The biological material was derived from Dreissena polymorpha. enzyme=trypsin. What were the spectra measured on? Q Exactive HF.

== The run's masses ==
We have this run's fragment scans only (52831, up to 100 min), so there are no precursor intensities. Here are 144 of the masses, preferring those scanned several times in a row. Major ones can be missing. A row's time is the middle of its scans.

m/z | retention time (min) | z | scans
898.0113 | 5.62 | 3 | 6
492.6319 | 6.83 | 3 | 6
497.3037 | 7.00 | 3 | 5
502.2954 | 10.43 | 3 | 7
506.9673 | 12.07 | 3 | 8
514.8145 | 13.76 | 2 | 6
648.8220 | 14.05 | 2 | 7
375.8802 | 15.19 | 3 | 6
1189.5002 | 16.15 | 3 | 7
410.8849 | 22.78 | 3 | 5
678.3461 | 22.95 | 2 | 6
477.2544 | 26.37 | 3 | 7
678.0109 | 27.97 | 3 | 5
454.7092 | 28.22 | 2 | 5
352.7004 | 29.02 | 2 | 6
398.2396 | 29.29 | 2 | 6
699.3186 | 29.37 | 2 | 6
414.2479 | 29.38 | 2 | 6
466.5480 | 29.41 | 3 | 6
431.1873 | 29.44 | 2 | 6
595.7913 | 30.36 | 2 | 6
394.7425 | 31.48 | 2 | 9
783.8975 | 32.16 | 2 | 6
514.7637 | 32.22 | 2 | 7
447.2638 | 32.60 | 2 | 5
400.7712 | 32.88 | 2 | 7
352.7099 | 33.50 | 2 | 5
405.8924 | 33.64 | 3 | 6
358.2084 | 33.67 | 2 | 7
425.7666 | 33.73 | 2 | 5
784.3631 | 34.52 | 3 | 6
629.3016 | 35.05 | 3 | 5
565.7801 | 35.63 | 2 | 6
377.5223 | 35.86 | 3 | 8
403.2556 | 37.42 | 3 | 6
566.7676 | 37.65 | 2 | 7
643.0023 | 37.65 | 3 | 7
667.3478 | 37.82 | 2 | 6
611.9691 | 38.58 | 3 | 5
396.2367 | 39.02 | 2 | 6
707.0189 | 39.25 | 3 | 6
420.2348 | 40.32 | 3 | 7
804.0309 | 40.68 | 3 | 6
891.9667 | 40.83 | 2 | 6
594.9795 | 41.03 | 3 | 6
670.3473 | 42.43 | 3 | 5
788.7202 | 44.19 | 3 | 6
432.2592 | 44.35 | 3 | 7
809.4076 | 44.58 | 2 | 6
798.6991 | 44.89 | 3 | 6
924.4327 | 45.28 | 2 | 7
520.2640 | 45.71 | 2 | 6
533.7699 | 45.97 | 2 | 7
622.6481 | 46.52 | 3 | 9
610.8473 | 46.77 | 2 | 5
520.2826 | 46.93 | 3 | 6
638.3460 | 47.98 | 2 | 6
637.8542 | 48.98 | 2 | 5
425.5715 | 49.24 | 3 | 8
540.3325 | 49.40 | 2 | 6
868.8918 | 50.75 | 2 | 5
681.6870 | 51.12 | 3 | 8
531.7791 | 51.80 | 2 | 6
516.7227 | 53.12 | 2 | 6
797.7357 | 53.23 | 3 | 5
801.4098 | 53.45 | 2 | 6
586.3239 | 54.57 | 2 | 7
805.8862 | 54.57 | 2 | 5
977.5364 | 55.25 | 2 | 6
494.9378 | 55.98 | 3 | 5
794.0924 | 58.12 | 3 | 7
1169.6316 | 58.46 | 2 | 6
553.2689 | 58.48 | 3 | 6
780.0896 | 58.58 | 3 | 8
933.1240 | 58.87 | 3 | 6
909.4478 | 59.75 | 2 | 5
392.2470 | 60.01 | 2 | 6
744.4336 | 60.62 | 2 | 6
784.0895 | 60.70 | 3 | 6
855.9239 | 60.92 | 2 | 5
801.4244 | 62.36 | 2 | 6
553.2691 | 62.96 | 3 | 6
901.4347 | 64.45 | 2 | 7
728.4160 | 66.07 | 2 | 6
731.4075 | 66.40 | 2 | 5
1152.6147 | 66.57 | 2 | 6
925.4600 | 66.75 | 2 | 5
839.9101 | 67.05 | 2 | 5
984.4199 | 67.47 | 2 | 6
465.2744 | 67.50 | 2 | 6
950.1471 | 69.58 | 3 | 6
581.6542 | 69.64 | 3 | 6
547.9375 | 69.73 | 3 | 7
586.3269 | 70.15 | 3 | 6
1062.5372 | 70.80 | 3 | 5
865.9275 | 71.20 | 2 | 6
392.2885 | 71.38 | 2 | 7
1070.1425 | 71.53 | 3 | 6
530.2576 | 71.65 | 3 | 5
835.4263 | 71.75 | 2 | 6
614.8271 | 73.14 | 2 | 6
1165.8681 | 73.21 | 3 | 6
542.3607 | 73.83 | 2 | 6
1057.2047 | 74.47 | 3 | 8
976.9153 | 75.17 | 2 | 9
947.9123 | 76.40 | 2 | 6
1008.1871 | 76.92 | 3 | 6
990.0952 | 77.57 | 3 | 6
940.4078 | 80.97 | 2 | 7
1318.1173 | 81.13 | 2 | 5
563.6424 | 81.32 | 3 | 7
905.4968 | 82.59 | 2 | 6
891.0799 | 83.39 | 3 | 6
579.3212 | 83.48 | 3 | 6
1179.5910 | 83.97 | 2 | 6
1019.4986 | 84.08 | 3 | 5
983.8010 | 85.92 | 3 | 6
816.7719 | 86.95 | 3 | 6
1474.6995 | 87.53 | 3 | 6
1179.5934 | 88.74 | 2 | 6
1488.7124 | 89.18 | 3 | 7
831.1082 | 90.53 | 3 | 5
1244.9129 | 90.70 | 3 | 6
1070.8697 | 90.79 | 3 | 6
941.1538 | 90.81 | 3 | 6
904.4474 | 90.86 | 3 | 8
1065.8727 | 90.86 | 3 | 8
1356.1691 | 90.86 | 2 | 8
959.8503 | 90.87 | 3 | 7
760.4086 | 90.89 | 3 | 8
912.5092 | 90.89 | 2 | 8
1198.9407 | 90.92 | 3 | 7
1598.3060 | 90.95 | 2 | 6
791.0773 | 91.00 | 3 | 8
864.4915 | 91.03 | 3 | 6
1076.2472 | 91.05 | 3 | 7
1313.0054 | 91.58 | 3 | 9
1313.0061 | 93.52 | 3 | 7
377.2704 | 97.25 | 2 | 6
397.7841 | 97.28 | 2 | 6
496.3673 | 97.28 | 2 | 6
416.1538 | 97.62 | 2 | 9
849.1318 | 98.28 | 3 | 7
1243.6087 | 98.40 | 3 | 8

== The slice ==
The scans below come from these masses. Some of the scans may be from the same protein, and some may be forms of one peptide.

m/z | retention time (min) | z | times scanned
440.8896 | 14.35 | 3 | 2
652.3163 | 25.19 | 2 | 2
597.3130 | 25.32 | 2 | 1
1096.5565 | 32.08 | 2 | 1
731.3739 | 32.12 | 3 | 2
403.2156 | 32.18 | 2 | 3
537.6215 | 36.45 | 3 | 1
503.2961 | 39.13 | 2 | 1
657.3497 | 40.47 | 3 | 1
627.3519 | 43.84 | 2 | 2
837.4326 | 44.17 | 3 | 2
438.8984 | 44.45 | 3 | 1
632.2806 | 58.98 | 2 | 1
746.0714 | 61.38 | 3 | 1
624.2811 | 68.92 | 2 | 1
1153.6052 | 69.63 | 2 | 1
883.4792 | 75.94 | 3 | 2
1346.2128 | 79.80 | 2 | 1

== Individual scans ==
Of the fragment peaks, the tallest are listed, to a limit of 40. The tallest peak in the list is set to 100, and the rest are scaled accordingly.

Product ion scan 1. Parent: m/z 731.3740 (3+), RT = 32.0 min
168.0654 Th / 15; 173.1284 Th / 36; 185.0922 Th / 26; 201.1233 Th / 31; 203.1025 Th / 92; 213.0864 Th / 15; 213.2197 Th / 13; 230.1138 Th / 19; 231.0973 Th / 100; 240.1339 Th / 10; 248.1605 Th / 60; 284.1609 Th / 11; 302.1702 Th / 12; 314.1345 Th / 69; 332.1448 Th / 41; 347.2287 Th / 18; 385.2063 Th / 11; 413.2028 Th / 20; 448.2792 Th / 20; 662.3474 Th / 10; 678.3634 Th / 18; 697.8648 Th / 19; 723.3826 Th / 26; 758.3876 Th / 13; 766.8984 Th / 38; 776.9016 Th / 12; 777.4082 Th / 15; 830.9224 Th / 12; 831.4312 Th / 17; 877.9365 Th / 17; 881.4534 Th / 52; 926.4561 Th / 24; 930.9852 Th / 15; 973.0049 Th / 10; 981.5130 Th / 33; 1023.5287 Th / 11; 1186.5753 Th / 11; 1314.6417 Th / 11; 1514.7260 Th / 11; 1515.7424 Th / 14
Plausible peptides: {"TETVTQSPGRTEQVTETVTK": 0.99}
Source protein: Chromo domain-containing protein (DPMN_174104, A0A9D4IIA1)
Peak assignments:
b2: 231.0973
a2: 203.1025
b3-H2O: 314.1345
y2: 248.1605
y16 2+: 881.4534
b3: 332.1448
y14 2+: 766.8984
int. TV-CO: 173.1284
y18 2+: 981.5130
int. TV: 201.1233
int. SP: 185.0922
y13 2+: 723.3826
b4-H2O: 413.2028
y4: 448.2792
int. TQ: 230.1138
y6: 678.3634
y3: 347.2287
y15 2+ M+1: 831.4312
b2-H2O: 213.0864
y17 2+: 930.9852
y14-NH3 2+: 758.3876
y15 2+: 830.9224
int. TVT: 302.1702
int. TVT-H2O: 284.1609
y18-NH3 2+: 973.0049

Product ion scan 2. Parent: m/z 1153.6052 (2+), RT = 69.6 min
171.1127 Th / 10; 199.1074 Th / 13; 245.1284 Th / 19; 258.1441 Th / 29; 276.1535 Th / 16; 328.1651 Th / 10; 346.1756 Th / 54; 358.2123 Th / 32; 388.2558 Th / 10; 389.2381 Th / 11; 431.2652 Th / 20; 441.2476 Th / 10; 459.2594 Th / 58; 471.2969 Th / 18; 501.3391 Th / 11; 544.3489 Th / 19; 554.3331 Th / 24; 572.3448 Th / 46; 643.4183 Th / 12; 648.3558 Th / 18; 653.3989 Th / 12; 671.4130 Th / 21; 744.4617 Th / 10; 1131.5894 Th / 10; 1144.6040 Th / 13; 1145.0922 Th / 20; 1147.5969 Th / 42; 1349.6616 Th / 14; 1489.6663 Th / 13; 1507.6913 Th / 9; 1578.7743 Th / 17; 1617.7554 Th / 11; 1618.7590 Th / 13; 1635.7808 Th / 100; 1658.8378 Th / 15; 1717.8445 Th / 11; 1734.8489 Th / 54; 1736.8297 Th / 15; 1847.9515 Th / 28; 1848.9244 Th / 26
Plausible peptides: {"TPFLLVGTQSDLRDDASTIEK": 0.90}
Source protein: Small monomeric GTPase (DPMN_128980, A0A9D4H4Y2)
Peak assignments:
y15: 1635.7808
b4: 459.2594
b3: 346.1756
y16: 1734.8489
b5: 572.3448
y10: 1147.5969
int. PFL: 358.2123
y2-H2O: 258.1441
b5-H2O: 554.3331
b6: 671.4130
p-NH3 2+: 1145.0922
a4: 431.2652
a5: 544.3489
int. PF: 245.1284
int. PFLL: 471.2969
y6: 648.3558
y2: 276.1535
b15: 1658.8378
y12: 1349.6616
b2: 199.1074
y15-NH3: 1618.7590
b6-H2O: 653.3989
a6: 643.4183
y3: 389.2381
a2: 171.1127
b4-H2O: 441.2476
b3-H2O: 328.1651

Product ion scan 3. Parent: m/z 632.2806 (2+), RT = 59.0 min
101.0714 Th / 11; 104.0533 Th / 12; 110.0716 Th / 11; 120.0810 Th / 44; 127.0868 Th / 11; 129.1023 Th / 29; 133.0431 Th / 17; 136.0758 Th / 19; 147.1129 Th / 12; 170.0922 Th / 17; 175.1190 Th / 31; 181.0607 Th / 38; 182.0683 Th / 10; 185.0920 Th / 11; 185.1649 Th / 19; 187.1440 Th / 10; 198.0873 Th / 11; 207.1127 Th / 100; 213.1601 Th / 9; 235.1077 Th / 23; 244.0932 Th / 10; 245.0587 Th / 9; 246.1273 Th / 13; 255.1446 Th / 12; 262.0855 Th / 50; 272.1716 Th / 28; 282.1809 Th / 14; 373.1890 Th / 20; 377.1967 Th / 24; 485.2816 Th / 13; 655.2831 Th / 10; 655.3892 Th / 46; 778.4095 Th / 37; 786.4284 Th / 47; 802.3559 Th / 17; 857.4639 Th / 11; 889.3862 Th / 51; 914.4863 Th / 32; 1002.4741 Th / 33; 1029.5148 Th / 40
Plausible peptides: {"NM(ox)ISFYDMAR": 0.99}
Source protein: H(+)-transporting two-sector ATPase (DPMN_076051, A0A9D3YIE1)
Peak assignments:
y7: 889.3862
b2: 262.0855
immonium F: 120.0810
y8: 1002.4741
y1: 175.1190
y3: 377.1967
immonium Y: 136.0758
y6: 802.3559
immonium M: 104.0533
b2-CH4SO: 198.0873
y5: 655.2831
b2-NH3: 245.0587

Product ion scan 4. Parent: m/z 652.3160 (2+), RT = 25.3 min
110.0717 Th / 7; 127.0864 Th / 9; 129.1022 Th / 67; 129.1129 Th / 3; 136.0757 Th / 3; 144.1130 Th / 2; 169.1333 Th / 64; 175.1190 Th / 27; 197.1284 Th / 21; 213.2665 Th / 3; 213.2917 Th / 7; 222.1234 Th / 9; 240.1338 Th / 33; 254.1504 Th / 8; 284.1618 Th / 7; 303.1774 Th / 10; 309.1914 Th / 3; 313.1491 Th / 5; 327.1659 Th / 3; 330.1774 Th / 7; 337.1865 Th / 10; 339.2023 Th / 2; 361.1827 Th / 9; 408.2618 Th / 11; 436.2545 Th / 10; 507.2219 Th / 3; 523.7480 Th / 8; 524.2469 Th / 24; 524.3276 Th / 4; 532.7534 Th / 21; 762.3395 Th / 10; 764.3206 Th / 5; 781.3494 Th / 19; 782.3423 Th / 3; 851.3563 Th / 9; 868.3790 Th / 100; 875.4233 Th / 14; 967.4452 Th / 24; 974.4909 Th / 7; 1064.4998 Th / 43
Plausible peptides: {"(pyro)-QKPVSQEYGER": 0.99}
Source protein: Small monomeric GTPase (DPMN_128980, A0A9D4H4Y2)
Peak assignments:
y7: 868.3790
int. PV-CO: 169.1333
y9: 1064.4998
b2: 240.1338
y1: 175.1190
y4: 524.2469
y8: 967.4452
int. PV: 197.1284
y9 2+: 532.7534
y6: 781.3494
a4: 408.2618
b3: 337.1865
b4: 436.2545
b2-H2O: 222.1234
y7-NH3: 851.3563
y3: 361.1827
y9-H2O 2+: 523.7480
int. PVS: 284.1618
y6-NH3: 764.3206
a3: 309.1914
immonium Y: 136.0757
immonium R: 129.1129
y4-NH3: 507.2219

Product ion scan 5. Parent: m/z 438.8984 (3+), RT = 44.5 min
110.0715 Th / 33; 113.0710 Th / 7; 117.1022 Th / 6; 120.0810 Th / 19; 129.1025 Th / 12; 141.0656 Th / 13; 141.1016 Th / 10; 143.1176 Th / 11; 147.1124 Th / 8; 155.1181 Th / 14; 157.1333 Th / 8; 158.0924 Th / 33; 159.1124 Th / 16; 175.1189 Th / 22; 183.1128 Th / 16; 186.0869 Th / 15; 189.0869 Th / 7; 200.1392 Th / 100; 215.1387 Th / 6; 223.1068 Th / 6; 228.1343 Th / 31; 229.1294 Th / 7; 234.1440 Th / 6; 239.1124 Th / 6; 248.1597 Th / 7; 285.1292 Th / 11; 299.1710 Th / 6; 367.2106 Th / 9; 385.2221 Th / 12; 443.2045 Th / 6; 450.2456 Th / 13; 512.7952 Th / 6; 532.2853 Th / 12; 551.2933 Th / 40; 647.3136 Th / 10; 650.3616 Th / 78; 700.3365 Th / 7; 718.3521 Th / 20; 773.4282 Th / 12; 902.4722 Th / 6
Plausible peptides: {"NAVQAIADFHTK": 0.99}
Source protein: Chromo domain-containing protein (DPMN_174104, A0A9D4IIA1)
Peak assignments:
int. VQ-CO: 200.1392
b7-H2O: 650.3616
a2: 158.0924
immonium H: 110.0715
int. VQ: 228.1343
y6: 718.3521
immonium F: 120.0810
b2: 186.0869
y4: 532.2853
y1-H2O: 129.1025
y3: 385.2221
y5: 647.3136
y3-H2O: 367.2106
y1: 147.1124
y2: 248.1597
y6-H2O: 700.3365
y8: 902.4722
int. AVQ: 299.1710
int. HT: 239.1124

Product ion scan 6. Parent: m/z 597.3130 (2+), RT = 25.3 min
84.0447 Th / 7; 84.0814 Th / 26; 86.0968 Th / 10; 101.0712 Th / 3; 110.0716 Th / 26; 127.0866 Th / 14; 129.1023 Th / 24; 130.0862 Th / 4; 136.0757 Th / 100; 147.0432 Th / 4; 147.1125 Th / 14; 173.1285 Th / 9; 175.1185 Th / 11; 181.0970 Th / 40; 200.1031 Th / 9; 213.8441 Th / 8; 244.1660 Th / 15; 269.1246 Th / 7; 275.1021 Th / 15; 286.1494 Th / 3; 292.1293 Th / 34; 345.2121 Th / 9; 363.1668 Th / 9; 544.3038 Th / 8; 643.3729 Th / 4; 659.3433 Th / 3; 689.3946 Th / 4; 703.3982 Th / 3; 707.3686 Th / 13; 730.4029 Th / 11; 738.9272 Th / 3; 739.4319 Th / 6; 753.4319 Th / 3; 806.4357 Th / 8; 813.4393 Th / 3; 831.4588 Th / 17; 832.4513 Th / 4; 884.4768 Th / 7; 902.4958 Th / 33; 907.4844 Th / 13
Plausible peptides: {"YQATSVAQTPK": 0.99}
Source protein: Dolichyl-diphosphooligosaccharide--protein glycosyltransferase subunit KCP2 (DPMN_113852, A0A9D4QR71)
Peak assignments:
immonium Y: 136.0757
b2: 292.1293
y9: 902.4958
immonium K-NH3: 84.0814
y1-H2O: 129.1023
y8: 831.4588
y2: 244.1660
b2-NH3: 275.1021
y1: 147.1125
y7: 730.4029
b3: 363.1668
y3: 345.2121
int. QA: 200.1031
y5: 544.3038
y9-H2O: 884.4768
immonium Q-NH3: 84.0447
y6: 643.3729
y1-NH3: 130.0862
y8-H2O: 813.4393
immonium Q: 101.0712

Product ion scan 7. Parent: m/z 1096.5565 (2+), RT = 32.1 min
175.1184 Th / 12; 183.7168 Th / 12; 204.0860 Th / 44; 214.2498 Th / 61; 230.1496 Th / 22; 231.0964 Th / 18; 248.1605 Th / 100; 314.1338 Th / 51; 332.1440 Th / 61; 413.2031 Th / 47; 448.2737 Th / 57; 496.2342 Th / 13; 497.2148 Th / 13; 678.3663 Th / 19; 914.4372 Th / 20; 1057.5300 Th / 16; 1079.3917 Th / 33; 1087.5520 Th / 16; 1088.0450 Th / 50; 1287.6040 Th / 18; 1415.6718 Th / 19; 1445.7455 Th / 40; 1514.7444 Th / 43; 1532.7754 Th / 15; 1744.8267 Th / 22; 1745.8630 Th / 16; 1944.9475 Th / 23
The same neutral mass as scan 1, at another charge and at about the same time. The peaks in common include that scan's b2, b3, y2, y4 and y6.
Plausible peptides: {"TETVTQSPGRTEQVTETVTK": 0.99}
Source protein: Chromo domain-containing protein (DPMN_174104, A0A9D4IIA1)
Peak assignments:
y2: 248.1605
b3: 332.1440
y4: 448.2737
b3-H2O: 314.1338
p-NH3 2+: 1088.0450
b4-H2O: 413.2031
b14: 1514.7444
y13: 1445.7455
b18: 1944.9475
y2-H2O: 230.1496
b16: 1744.8267
b17-H2O 2+: 914.4372
y6: 678.3663
b13: 1415.6718
b2: 231.0964
b12: 1287.6040
p-H2O 2+: 1087.5520
b10: 1057.5300
y14: 1532.7754

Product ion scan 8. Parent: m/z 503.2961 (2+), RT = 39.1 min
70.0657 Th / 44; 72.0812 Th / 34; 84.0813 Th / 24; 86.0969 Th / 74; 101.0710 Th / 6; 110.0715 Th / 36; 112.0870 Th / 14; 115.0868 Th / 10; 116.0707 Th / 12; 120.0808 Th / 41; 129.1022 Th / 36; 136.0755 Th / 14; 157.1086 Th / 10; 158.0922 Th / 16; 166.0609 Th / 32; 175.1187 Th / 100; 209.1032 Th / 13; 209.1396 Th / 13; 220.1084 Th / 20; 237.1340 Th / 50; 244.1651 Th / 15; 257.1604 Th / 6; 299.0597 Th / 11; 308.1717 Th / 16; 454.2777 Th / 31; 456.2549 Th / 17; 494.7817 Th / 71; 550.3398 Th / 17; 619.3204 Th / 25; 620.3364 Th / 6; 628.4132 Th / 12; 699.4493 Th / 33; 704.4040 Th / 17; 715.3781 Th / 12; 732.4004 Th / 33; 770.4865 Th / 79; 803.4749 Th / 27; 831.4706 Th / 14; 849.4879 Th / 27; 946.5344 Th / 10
Plausible peptides: {"RGLEYLVR": 0.99}
Source protein: Chromo domain-containing protein (DPMN_174104, A0A9D4IIA1)
Peak assignments:
y1: 175.1187
immonium L/I: 86.0969
p-NH3 2+: 494.7817
immonium V: 72.0812
b6: 732.4004
y7: 849.4879
a7: 803.4749
b5: 619.3204
y4: 550.3398
a6: 704.4040
b4: 456.2549
y1-NH3: 158.0922
immonium R-NH3: 112.0870
b7: 831.4706
immonium Y: 136.0755
b6-NH3: 715.3781
y1-H2O: 157.1086
y2-NH3: 257.1604

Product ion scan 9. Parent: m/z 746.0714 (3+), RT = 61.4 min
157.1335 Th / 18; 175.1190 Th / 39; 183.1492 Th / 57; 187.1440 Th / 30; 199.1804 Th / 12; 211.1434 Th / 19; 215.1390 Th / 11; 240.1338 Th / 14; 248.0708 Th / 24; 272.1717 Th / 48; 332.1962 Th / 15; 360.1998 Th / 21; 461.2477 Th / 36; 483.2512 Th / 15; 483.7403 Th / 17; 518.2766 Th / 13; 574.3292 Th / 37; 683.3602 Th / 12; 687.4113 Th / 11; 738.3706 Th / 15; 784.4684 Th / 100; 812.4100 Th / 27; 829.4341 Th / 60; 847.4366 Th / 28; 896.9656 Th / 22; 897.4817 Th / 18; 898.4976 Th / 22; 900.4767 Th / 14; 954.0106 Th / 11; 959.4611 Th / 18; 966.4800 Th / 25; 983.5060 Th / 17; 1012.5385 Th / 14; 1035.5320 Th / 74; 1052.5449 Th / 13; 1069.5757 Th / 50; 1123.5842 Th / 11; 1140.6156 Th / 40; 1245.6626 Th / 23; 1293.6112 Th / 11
Plausible peptides: {"QMRPVAEK(carb)LAGNNPLLTGQR": 0.90}
Source protein: H(+)-transporting two-sector ATPase (DPMN_076051, A0A9D3YIE1)
Peak assignments:
y7: 784.4684
int. PL-CO: 183.1492
y10: 1069.5757
y11: 1140.6156
y1: 175.1190
y5: 574.3292
y4: 461.2477
int. LT-CO: 187.1440
b7: 812.4100
b8-NH3: 966.4800
y8: 898.4976
y3: 360.1998
int. PL: 211.1434
b8-NH3 2+: 483.7403
b8: 983.5060
b8-H2O 2+: 483.2512
y9: 1012.5385
y10-NH3: 1052.5449
b6: 683.3602
y6: 687.4113
y11-NH3: 1123.5842
int. LT: 215.1390

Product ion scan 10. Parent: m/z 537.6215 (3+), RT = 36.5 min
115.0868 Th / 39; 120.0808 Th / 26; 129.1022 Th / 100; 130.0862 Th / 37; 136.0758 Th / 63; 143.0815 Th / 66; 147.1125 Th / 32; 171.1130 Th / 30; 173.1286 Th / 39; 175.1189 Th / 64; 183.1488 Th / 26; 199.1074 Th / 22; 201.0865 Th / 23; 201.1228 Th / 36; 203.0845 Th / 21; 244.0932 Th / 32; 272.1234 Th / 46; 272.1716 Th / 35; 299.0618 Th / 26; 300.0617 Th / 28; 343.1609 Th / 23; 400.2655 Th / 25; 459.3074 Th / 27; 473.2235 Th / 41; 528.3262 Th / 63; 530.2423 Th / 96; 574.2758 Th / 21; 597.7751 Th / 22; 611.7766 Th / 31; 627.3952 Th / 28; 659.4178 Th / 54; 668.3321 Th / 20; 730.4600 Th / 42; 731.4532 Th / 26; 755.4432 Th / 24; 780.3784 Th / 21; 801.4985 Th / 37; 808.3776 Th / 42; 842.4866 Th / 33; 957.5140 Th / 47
Plausible peptides: {"TPLDQVDSGAVQKPR": 0.99}
Source protein: Chromo domain-containing protein (DPMN_174104, A0A9D4IIA1)
Peak assignments:
y1: 175.1189
y4: 528.3262
y9: 957.5140
y2: 272.1716
y8: 842.4866
a2: 171.1130
y5: 627.3952
y3: 400.2655
y7: 755.4432
int. DQV: 343.1609
b2: 199.1074

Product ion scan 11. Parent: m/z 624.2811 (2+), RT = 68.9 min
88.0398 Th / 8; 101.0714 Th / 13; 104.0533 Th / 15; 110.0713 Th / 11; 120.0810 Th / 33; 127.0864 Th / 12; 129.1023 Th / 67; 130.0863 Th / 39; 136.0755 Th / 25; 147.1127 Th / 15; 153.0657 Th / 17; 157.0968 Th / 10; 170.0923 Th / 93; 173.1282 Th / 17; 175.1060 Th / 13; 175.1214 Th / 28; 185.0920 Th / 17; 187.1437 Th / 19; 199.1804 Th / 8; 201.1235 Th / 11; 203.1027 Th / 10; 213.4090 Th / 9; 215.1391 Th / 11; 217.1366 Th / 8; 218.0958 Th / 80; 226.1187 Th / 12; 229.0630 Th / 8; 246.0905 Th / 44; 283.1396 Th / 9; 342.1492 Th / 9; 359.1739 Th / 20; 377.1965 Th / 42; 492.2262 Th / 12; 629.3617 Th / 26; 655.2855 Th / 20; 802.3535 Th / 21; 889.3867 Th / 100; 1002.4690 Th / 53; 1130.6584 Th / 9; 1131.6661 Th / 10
Compared with scan 3, this peptide measures about 16.00 Da lighter. Shared peaks include that scan's y1, y3, y5, y6, y7 and y8. Shifted by that mass: that scan's b2 to 246.0905.
Plausible peptides: {"NMISFYDMAR": 0.99}
Source protein: H(+)-transporting two-sector ATPase (DPMN_076051, A0A9D3YIE1)
Peak assignments:
y7: 889.3867
a2: 218.0958
y8: 1002.4690
b2: 246.0905
y3: 377.1965
immonium F: 120.0810
y1: 175.1214
immonium Y: 136.0755
y6: 802.3535
b3: 359.1739
y5: 655.2855
int. IS-CO: 173.1282
immonium M: 104.0533
y4: 492.2262
int. IS: 201.1235
b3-NH3: 342.1492
b2-NH3: 229.0630
immonium D: 88.0398

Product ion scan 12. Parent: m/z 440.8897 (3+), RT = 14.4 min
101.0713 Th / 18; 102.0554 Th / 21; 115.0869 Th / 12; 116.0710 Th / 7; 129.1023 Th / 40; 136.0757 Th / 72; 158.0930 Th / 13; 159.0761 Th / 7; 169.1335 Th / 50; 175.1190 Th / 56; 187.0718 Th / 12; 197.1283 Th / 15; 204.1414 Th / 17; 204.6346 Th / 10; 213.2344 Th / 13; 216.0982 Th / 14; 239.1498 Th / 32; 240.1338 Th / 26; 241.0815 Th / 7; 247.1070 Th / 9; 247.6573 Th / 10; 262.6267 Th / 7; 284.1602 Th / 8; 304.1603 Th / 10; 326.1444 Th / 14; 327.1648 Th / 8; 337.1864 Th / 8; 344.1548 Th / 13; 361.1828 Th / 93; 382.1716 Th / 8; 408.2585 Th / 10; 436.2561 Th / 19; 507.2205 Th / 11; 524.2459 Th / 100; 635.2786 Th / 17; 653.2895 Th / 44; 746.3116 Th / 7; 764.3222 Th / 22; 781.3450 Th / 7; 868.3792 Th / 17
Against scan 4, the neutral mass is about 17.03 Da heavier. Recurring here: scan 4's y1, y3, y4, y6 and y7.
Plausible peptides: {"QKPVSQEYGER": 0.99}
Source protein: Small monomeric GTPase (DPMN_128980, A0A9D4H4Y2)
Peak assignments:
y4: 524.2459
y3: 361.1828
immonium Y: 136.0757
y1: 175.1190
int. PV-CO: 169.1335
y5: 653.2895
b2-H2O: 239.1498
b2-NH3: 240.1338
y6-NH3: 764.3222
immonium E: 102.0554
b4-NH3: 436.2561
a1: 101.0713
y5-H2O: 635.2786
y7: 868.3792
int. PV: 197.1283
int. SQ: 216.0982
y1-NH3: 158.0930
y3-NH3: 344.1548
int. GE: 187.0718
y4-NH3: 507.2205
y2: 304.1603
b3-NH3: 337.1864
y6-H2O 2+: 382.1716
int. PVS: 284.1602
y6: 781.3450
y4 2+: 262.6267
int. GE-CO: 159.0761

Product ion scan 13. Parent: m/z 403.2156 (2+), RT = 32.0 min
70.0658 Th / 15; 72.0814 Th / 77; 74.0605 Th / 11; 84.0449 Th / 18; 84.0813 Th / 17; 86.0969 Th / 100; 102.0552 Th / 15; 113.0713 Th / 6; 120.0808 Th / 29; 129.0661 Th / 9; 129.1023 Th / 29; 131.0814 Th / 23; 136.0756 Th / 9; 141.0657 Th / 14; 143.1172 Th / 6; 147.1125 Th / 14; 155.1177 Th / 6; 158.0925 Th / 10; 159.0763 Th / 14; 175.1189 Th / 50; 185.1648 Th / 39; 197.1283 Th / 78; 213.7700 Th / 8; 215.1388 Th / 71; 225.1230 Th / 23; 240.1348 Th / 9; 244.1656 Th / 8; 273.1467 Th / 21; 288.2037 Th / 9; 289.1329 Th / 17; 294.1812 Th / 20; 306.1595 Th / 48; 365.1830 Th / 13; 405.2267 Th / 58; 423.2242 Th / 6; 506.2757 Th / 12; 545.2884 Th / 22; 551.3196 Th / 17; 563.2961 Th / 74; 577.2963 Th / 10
Plausible peptides: none found

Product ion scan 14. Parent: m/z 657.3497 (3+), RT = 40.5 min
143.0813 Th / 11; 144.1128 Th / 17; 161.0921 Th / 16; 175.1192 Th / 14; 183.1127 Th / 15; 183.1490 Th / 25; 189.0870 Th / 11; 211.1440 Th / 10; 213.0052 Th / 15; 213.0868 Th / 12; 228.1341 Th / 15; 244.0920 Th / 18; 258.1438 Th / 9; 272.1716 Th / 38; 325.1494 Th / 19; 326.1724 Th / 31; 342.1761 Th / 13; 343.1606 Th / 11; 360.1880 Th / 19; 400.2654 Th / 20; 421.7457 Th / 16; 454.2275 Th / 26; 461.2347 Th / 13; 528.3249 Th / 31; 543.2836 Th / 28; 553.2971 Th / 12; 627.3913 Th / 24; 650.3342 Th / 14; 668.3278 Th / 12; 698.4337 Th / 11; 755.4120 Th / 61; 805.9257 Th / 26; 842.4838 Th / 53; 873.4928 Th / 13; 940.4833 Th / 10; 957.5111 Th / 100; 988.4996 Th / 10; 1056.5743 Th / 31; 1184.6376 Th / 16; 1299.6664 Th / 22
Compared with scan 10, this peptide measures about 359.18 Da heavier. Shared peaks include that scan's y1, y2, y3, y4, y5, y8 and y9.
Plausible peptides: {"TSK(carb)TPLDQVDSGAVQKPR": 0.90}
Source protein: Chromo domain-containing protein (DPMN_174104, A0A9D4IIA1)
Peak assignments:
y9: 957.5111
y8: 842.4838
y2: 272.1716
y10: 1056.5743
y4: 528.3249
int. PLD: 326.1724
int. PLDQ: 454.2275
y15 2+: 805.9257
int. PL-CO: 183.1490
y5: 627.3913
y12: 1299.6664
y3: 400.2654
b3: 360.1880
int. DQ: 244.0920
y11: 1184.6376
y8 2+: 421.7457
a2: 161.0921
int. QV: 228.1341
y1: 175.1192
y12 2+: 650.3342
b4: 461.2347
b3-H2O: 342.1761
int. PLDQVD: 668.3278
int. PLDQV: 553.2971
y6: 698.4337
b2: 189.0870
b3-NH3: 343.1606
int. PL: 211.1440
y9-NH3: 940.4833

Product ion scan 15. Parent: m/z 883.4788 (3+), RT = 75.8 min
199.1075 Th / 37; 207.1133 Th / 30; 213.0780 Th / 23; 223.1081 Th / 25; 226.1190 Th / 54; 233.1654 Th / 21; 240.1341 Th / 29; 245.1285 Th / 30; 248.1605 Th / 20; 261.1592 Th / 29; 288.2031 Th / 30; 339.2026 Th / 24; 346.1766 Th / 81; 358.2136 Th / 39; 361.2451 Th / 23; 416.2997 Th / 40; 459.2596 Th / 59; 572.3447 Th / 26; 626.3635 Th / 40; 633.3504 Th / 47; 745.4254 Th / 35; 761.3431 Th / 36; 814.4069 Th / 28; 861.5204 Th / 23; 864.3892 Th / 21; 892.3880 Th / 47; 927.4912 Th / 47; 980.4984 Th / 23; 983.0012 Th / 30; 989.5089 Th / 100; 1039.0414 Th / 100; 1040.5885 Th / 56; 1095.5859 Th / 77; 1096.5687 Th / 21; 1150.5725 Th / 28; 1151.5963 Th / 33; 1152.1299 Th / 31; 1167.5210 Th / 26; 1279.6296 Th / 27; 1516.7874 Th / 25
Against scan 2, the neutral mass is about 342.22 Da heavier. The peaks in common include that scan's b2, b3, b4 and b5.
Plausible peptides: {"TPFLLVGTQSDLRDDASTIEKLTK": 0.90}
Source protein: Small monomeric GTPase (DPMN_128980, A0A9D4H4Y2)
Peak assignments:
y18 2+: 989.5089
y19 2+: 1039.0414
b3: 346.1766
y20 2+: 1095.5859
b4: 459.2596
int. PFL: 358.2136
b2: 199.1075
y21 2+: 1152.1299
int. PF: 245.1285
int. FL: 261.1592
b5: 572.3447
y18-H2O 2+: 980.4984
y3: 361.2451
int. FL-CO: 233.1654
y2: 248.1605

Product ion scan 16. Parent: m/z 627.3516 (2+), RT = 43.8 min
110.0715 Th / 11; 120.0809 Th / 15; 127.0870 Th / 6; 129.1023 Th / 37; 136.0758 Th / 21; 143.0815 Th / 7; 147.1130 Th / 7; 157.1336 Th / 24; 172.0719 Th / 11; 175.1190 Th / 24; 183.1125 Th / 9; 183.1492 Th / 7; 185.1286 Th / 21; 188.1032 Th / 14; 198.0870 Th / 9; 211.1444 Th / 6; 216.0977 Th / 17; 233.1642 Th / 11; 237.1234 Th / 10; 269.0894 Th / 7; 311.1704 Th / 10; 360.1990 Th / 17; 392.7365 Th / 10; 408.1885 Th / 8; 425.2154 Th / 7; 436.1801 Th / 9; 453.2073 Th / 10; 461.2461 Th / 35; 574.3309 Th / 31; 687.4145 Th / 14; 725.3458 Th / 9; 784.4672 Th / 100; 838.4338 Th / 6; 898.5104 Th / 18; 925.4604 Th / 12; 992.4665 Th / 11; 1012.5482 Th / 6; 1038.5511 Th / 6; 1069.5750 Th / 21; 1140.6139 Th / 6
Compared with scan 9, the neutral mass is about 982.50 Da lighter. The peaks in common include scan 9's y4, y5, y6, y7, y8, y9, y10 and y11.
Plausible peptides: {"LAGNNPLLTGQR": 0.99}
Source protein: H(+)-transporting two-sector ATPase (DPMN_076051, A0A9D3YIE1)
Peak assignments:
y7: 784.4672
y4: 461.2461
y5: 574.3309
y1: 175.1190
a2: 157.1336
y10: 1069.5750
b2: 185.1286
y8: 898.5104
y3: 360.1990
y6: 687.4145
int. GN: 172.0719
b5-NH3: 453.2073
y7 2+: 392.7365
int. PL-CO: 183.1492
y11: 1140.6139
y9: 1012.5482
int. PL: 211.1444

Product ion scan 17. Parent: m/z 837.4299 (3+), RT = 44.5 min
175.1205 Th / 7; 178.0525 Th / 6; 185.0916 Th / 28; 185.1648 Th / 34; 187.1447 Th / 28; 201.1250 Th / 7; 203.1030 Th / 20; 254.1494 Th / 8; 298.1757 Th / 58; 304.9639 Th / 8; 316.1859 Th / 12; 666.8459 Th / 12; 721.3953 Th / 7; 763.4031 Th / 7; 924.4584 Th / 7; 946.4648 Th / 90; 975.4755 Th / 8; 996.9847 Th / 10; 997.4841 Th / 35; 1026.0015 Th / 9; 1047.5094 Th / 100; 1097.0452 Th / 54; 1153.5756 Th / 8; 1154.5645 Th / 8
Plausible peptides: {"TTIVTTPTMTETRTETVTQSPGR isolated at M+2": 0.90}
Source protein: Chromo domain-containing protein (DPMN_174104, A0A9D4IIA1)
Peak assignments:
y19 2+: 1047.5094
y17 2+: 946.4648
b3-H2O: 298.1757
y20 2+: 1097.0452
y18 2+ M+1: 997.4841
b2-H2O: 185.0916
b2: 203.1030
b3: 316.1859
y12 2+: 666.8459
y18 2+: 996.9847
y21 2+: 1153.5756
y1: 175.1205
int. VT: 201.1250

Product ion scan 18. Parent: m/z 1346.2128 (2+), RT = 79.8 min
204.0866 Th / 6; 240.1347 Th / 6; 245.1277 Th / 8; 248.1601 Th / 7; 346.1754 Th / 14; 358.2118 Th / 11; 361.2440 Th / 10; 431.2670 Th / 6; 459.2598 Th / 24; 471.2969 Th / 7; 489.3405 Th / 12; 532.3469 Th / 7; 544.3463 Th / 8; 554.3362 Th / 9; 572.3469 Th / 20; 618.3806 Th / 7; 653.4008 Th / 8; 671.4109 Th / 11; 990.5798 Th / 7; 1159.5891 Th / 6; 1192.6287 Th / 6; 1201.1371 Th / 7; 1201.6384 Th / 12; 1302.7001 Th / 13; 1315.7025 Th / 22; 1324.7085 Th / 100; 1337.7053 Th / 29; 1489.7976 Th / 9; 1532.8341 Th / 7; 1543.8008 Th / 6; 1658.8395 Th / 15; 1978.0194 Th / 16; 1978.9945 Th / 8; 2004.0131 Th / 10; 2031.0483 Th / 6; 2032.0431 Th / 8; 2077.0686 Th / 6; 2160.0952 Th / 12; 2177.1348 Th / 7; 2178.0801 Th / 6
Plausible peptides: {"TPFLLVGTQSDLRDDASTIEK(carb)LTK": 0.30, "none of these": 0.70}
Source protein: Small monomeric GTPase (DPMN_128980, A0A9D4H4Y2), if the peptide is right
Peak assignments:
p-NH3 2+: 1337.7053
b4: 459.2598
b5: 572.3469
b15: 1658.8395
b3: 346.1754
b20: 2160.0952
b6: 671.4109
int. PFL: 358.2118
y18-NH3: 2004.0131
y3: 361.2440
b5-H2O: 554.3362
b19 M+1: 2032.0431
a5: 544.3463
int. PF: 245.1277
b6-H2O: 653.4008
int. PFLL: 471.2969
y13: 1532.8341
y2: 248.1601
y4: 532.3469
a4: 431.2670
b14: 1543.8008
b11: 1159.5891
b19: 2031.0483

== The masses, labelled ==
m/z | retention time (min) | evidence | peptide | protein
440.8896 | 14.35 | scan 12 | QKPVSQEYGER | Small monomeric GTPase (A0A9D4H4Y2)
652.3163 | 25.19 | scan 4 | (pyro)-QKPVSQEYGER | Small monomeric GTPase (A0A9D4H4Y2)
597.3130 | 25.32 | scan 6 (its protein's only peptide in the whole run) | YQATSVAQTPK | Dolichyl-diphosphooligosaccharide--protein glycosyltransferase subunit KCP2 (A0A9D4QR71) (rests on one peptide)
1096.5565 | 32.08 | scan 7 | TETVTQSPGRTEQVTETVTK | Chromo domain-containing protein (A0A9D4IIA1)
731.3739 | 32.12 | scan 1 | TETVTQSPGRTEQVTETVTK | Chromo domain-containing protein (A0A9D4IIA1)
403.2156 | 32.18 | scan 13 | no label | -
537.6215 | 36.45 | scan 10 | TPLDQVDSGAVQKPR | Chromo domain-containing protein (A0A9D4IIA1)
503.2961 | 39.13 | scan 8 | RGLEYLVR | Chromo domain-containing protein (A0A9D4IIA1)
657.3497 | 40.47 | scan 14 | TSK(carb)TPLDQVDSGAVQKPR | Chromo domain-containing protein (A0A9D4IIA1)
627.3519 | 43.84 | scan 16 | LAGNNPLLTGQR | H(+)-transporting two-sector ATPase (A0A9D3YIE1)
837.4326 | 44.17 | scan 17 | TTIVTTPTMTETRTETVTQSPGR isolated at M+2 | Chromo domain-containing protein (A0A9D4IIA1)
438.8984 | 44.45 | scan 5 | NAVQAIADFHTK | Chromo domain-containing protein (A0A9D4IIA1)
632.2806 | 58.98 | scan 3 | NM(ox)ISFYDMAR | H(+)-transporting two-sector ATPase (A0A9D3YIE1)
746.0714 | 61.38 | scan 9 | QMRPVAEK(carb)LAGNNPLLTGQR | H(+)-transporting two-sector ATPase (A0A9D3YIE1)
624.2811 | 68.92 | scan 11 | NMISFYDMAR | H(+)-transporting two-sector ATPase (A0A9D3YIE1)
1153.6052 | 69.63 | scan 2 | TPFLLVGTQSDLRDDASTIEK | Small monomeric GTPase (A0A9D4H4Y2)
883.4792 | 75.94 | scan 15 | TPFLLVGTQSDLRDDASTIEKLTK | Small monomeric GTPase (A0A9D4H4Y2)
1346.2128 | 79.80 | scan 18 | TPFLLVGTQSDLRDDASTIEK(carb)LTK (only a guess) | Small monomeric GTPase (A0A9D4H4Y2), if the peptide is right

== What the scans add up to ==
- Scans 1, 5, 7, 8, 10, 14 and 17: 6 peptides of Chromo domain-containing protein (DPMN_174104, A0A9D4IIA1). These scans cover residues 35-42, 61-72, 119-151 and 173-190 of its 267 residues.
- Scans 2, 4, 12 and 15: 3 peptides of Small monomeric GTPase (DPMN_128980, A0A9D4H4Y2). These scans cover residues 202-225 and 228-238 of its 414 residues. Scan 18 may belong here too.
- Scans 3, 9, 11 and 16: 3 peptides of H(+)-transporting two-sector ATPase (DPMN_076051, A0A9D3YIE1). These scans cover residues 218-237 and 548-557 of its 622 residues.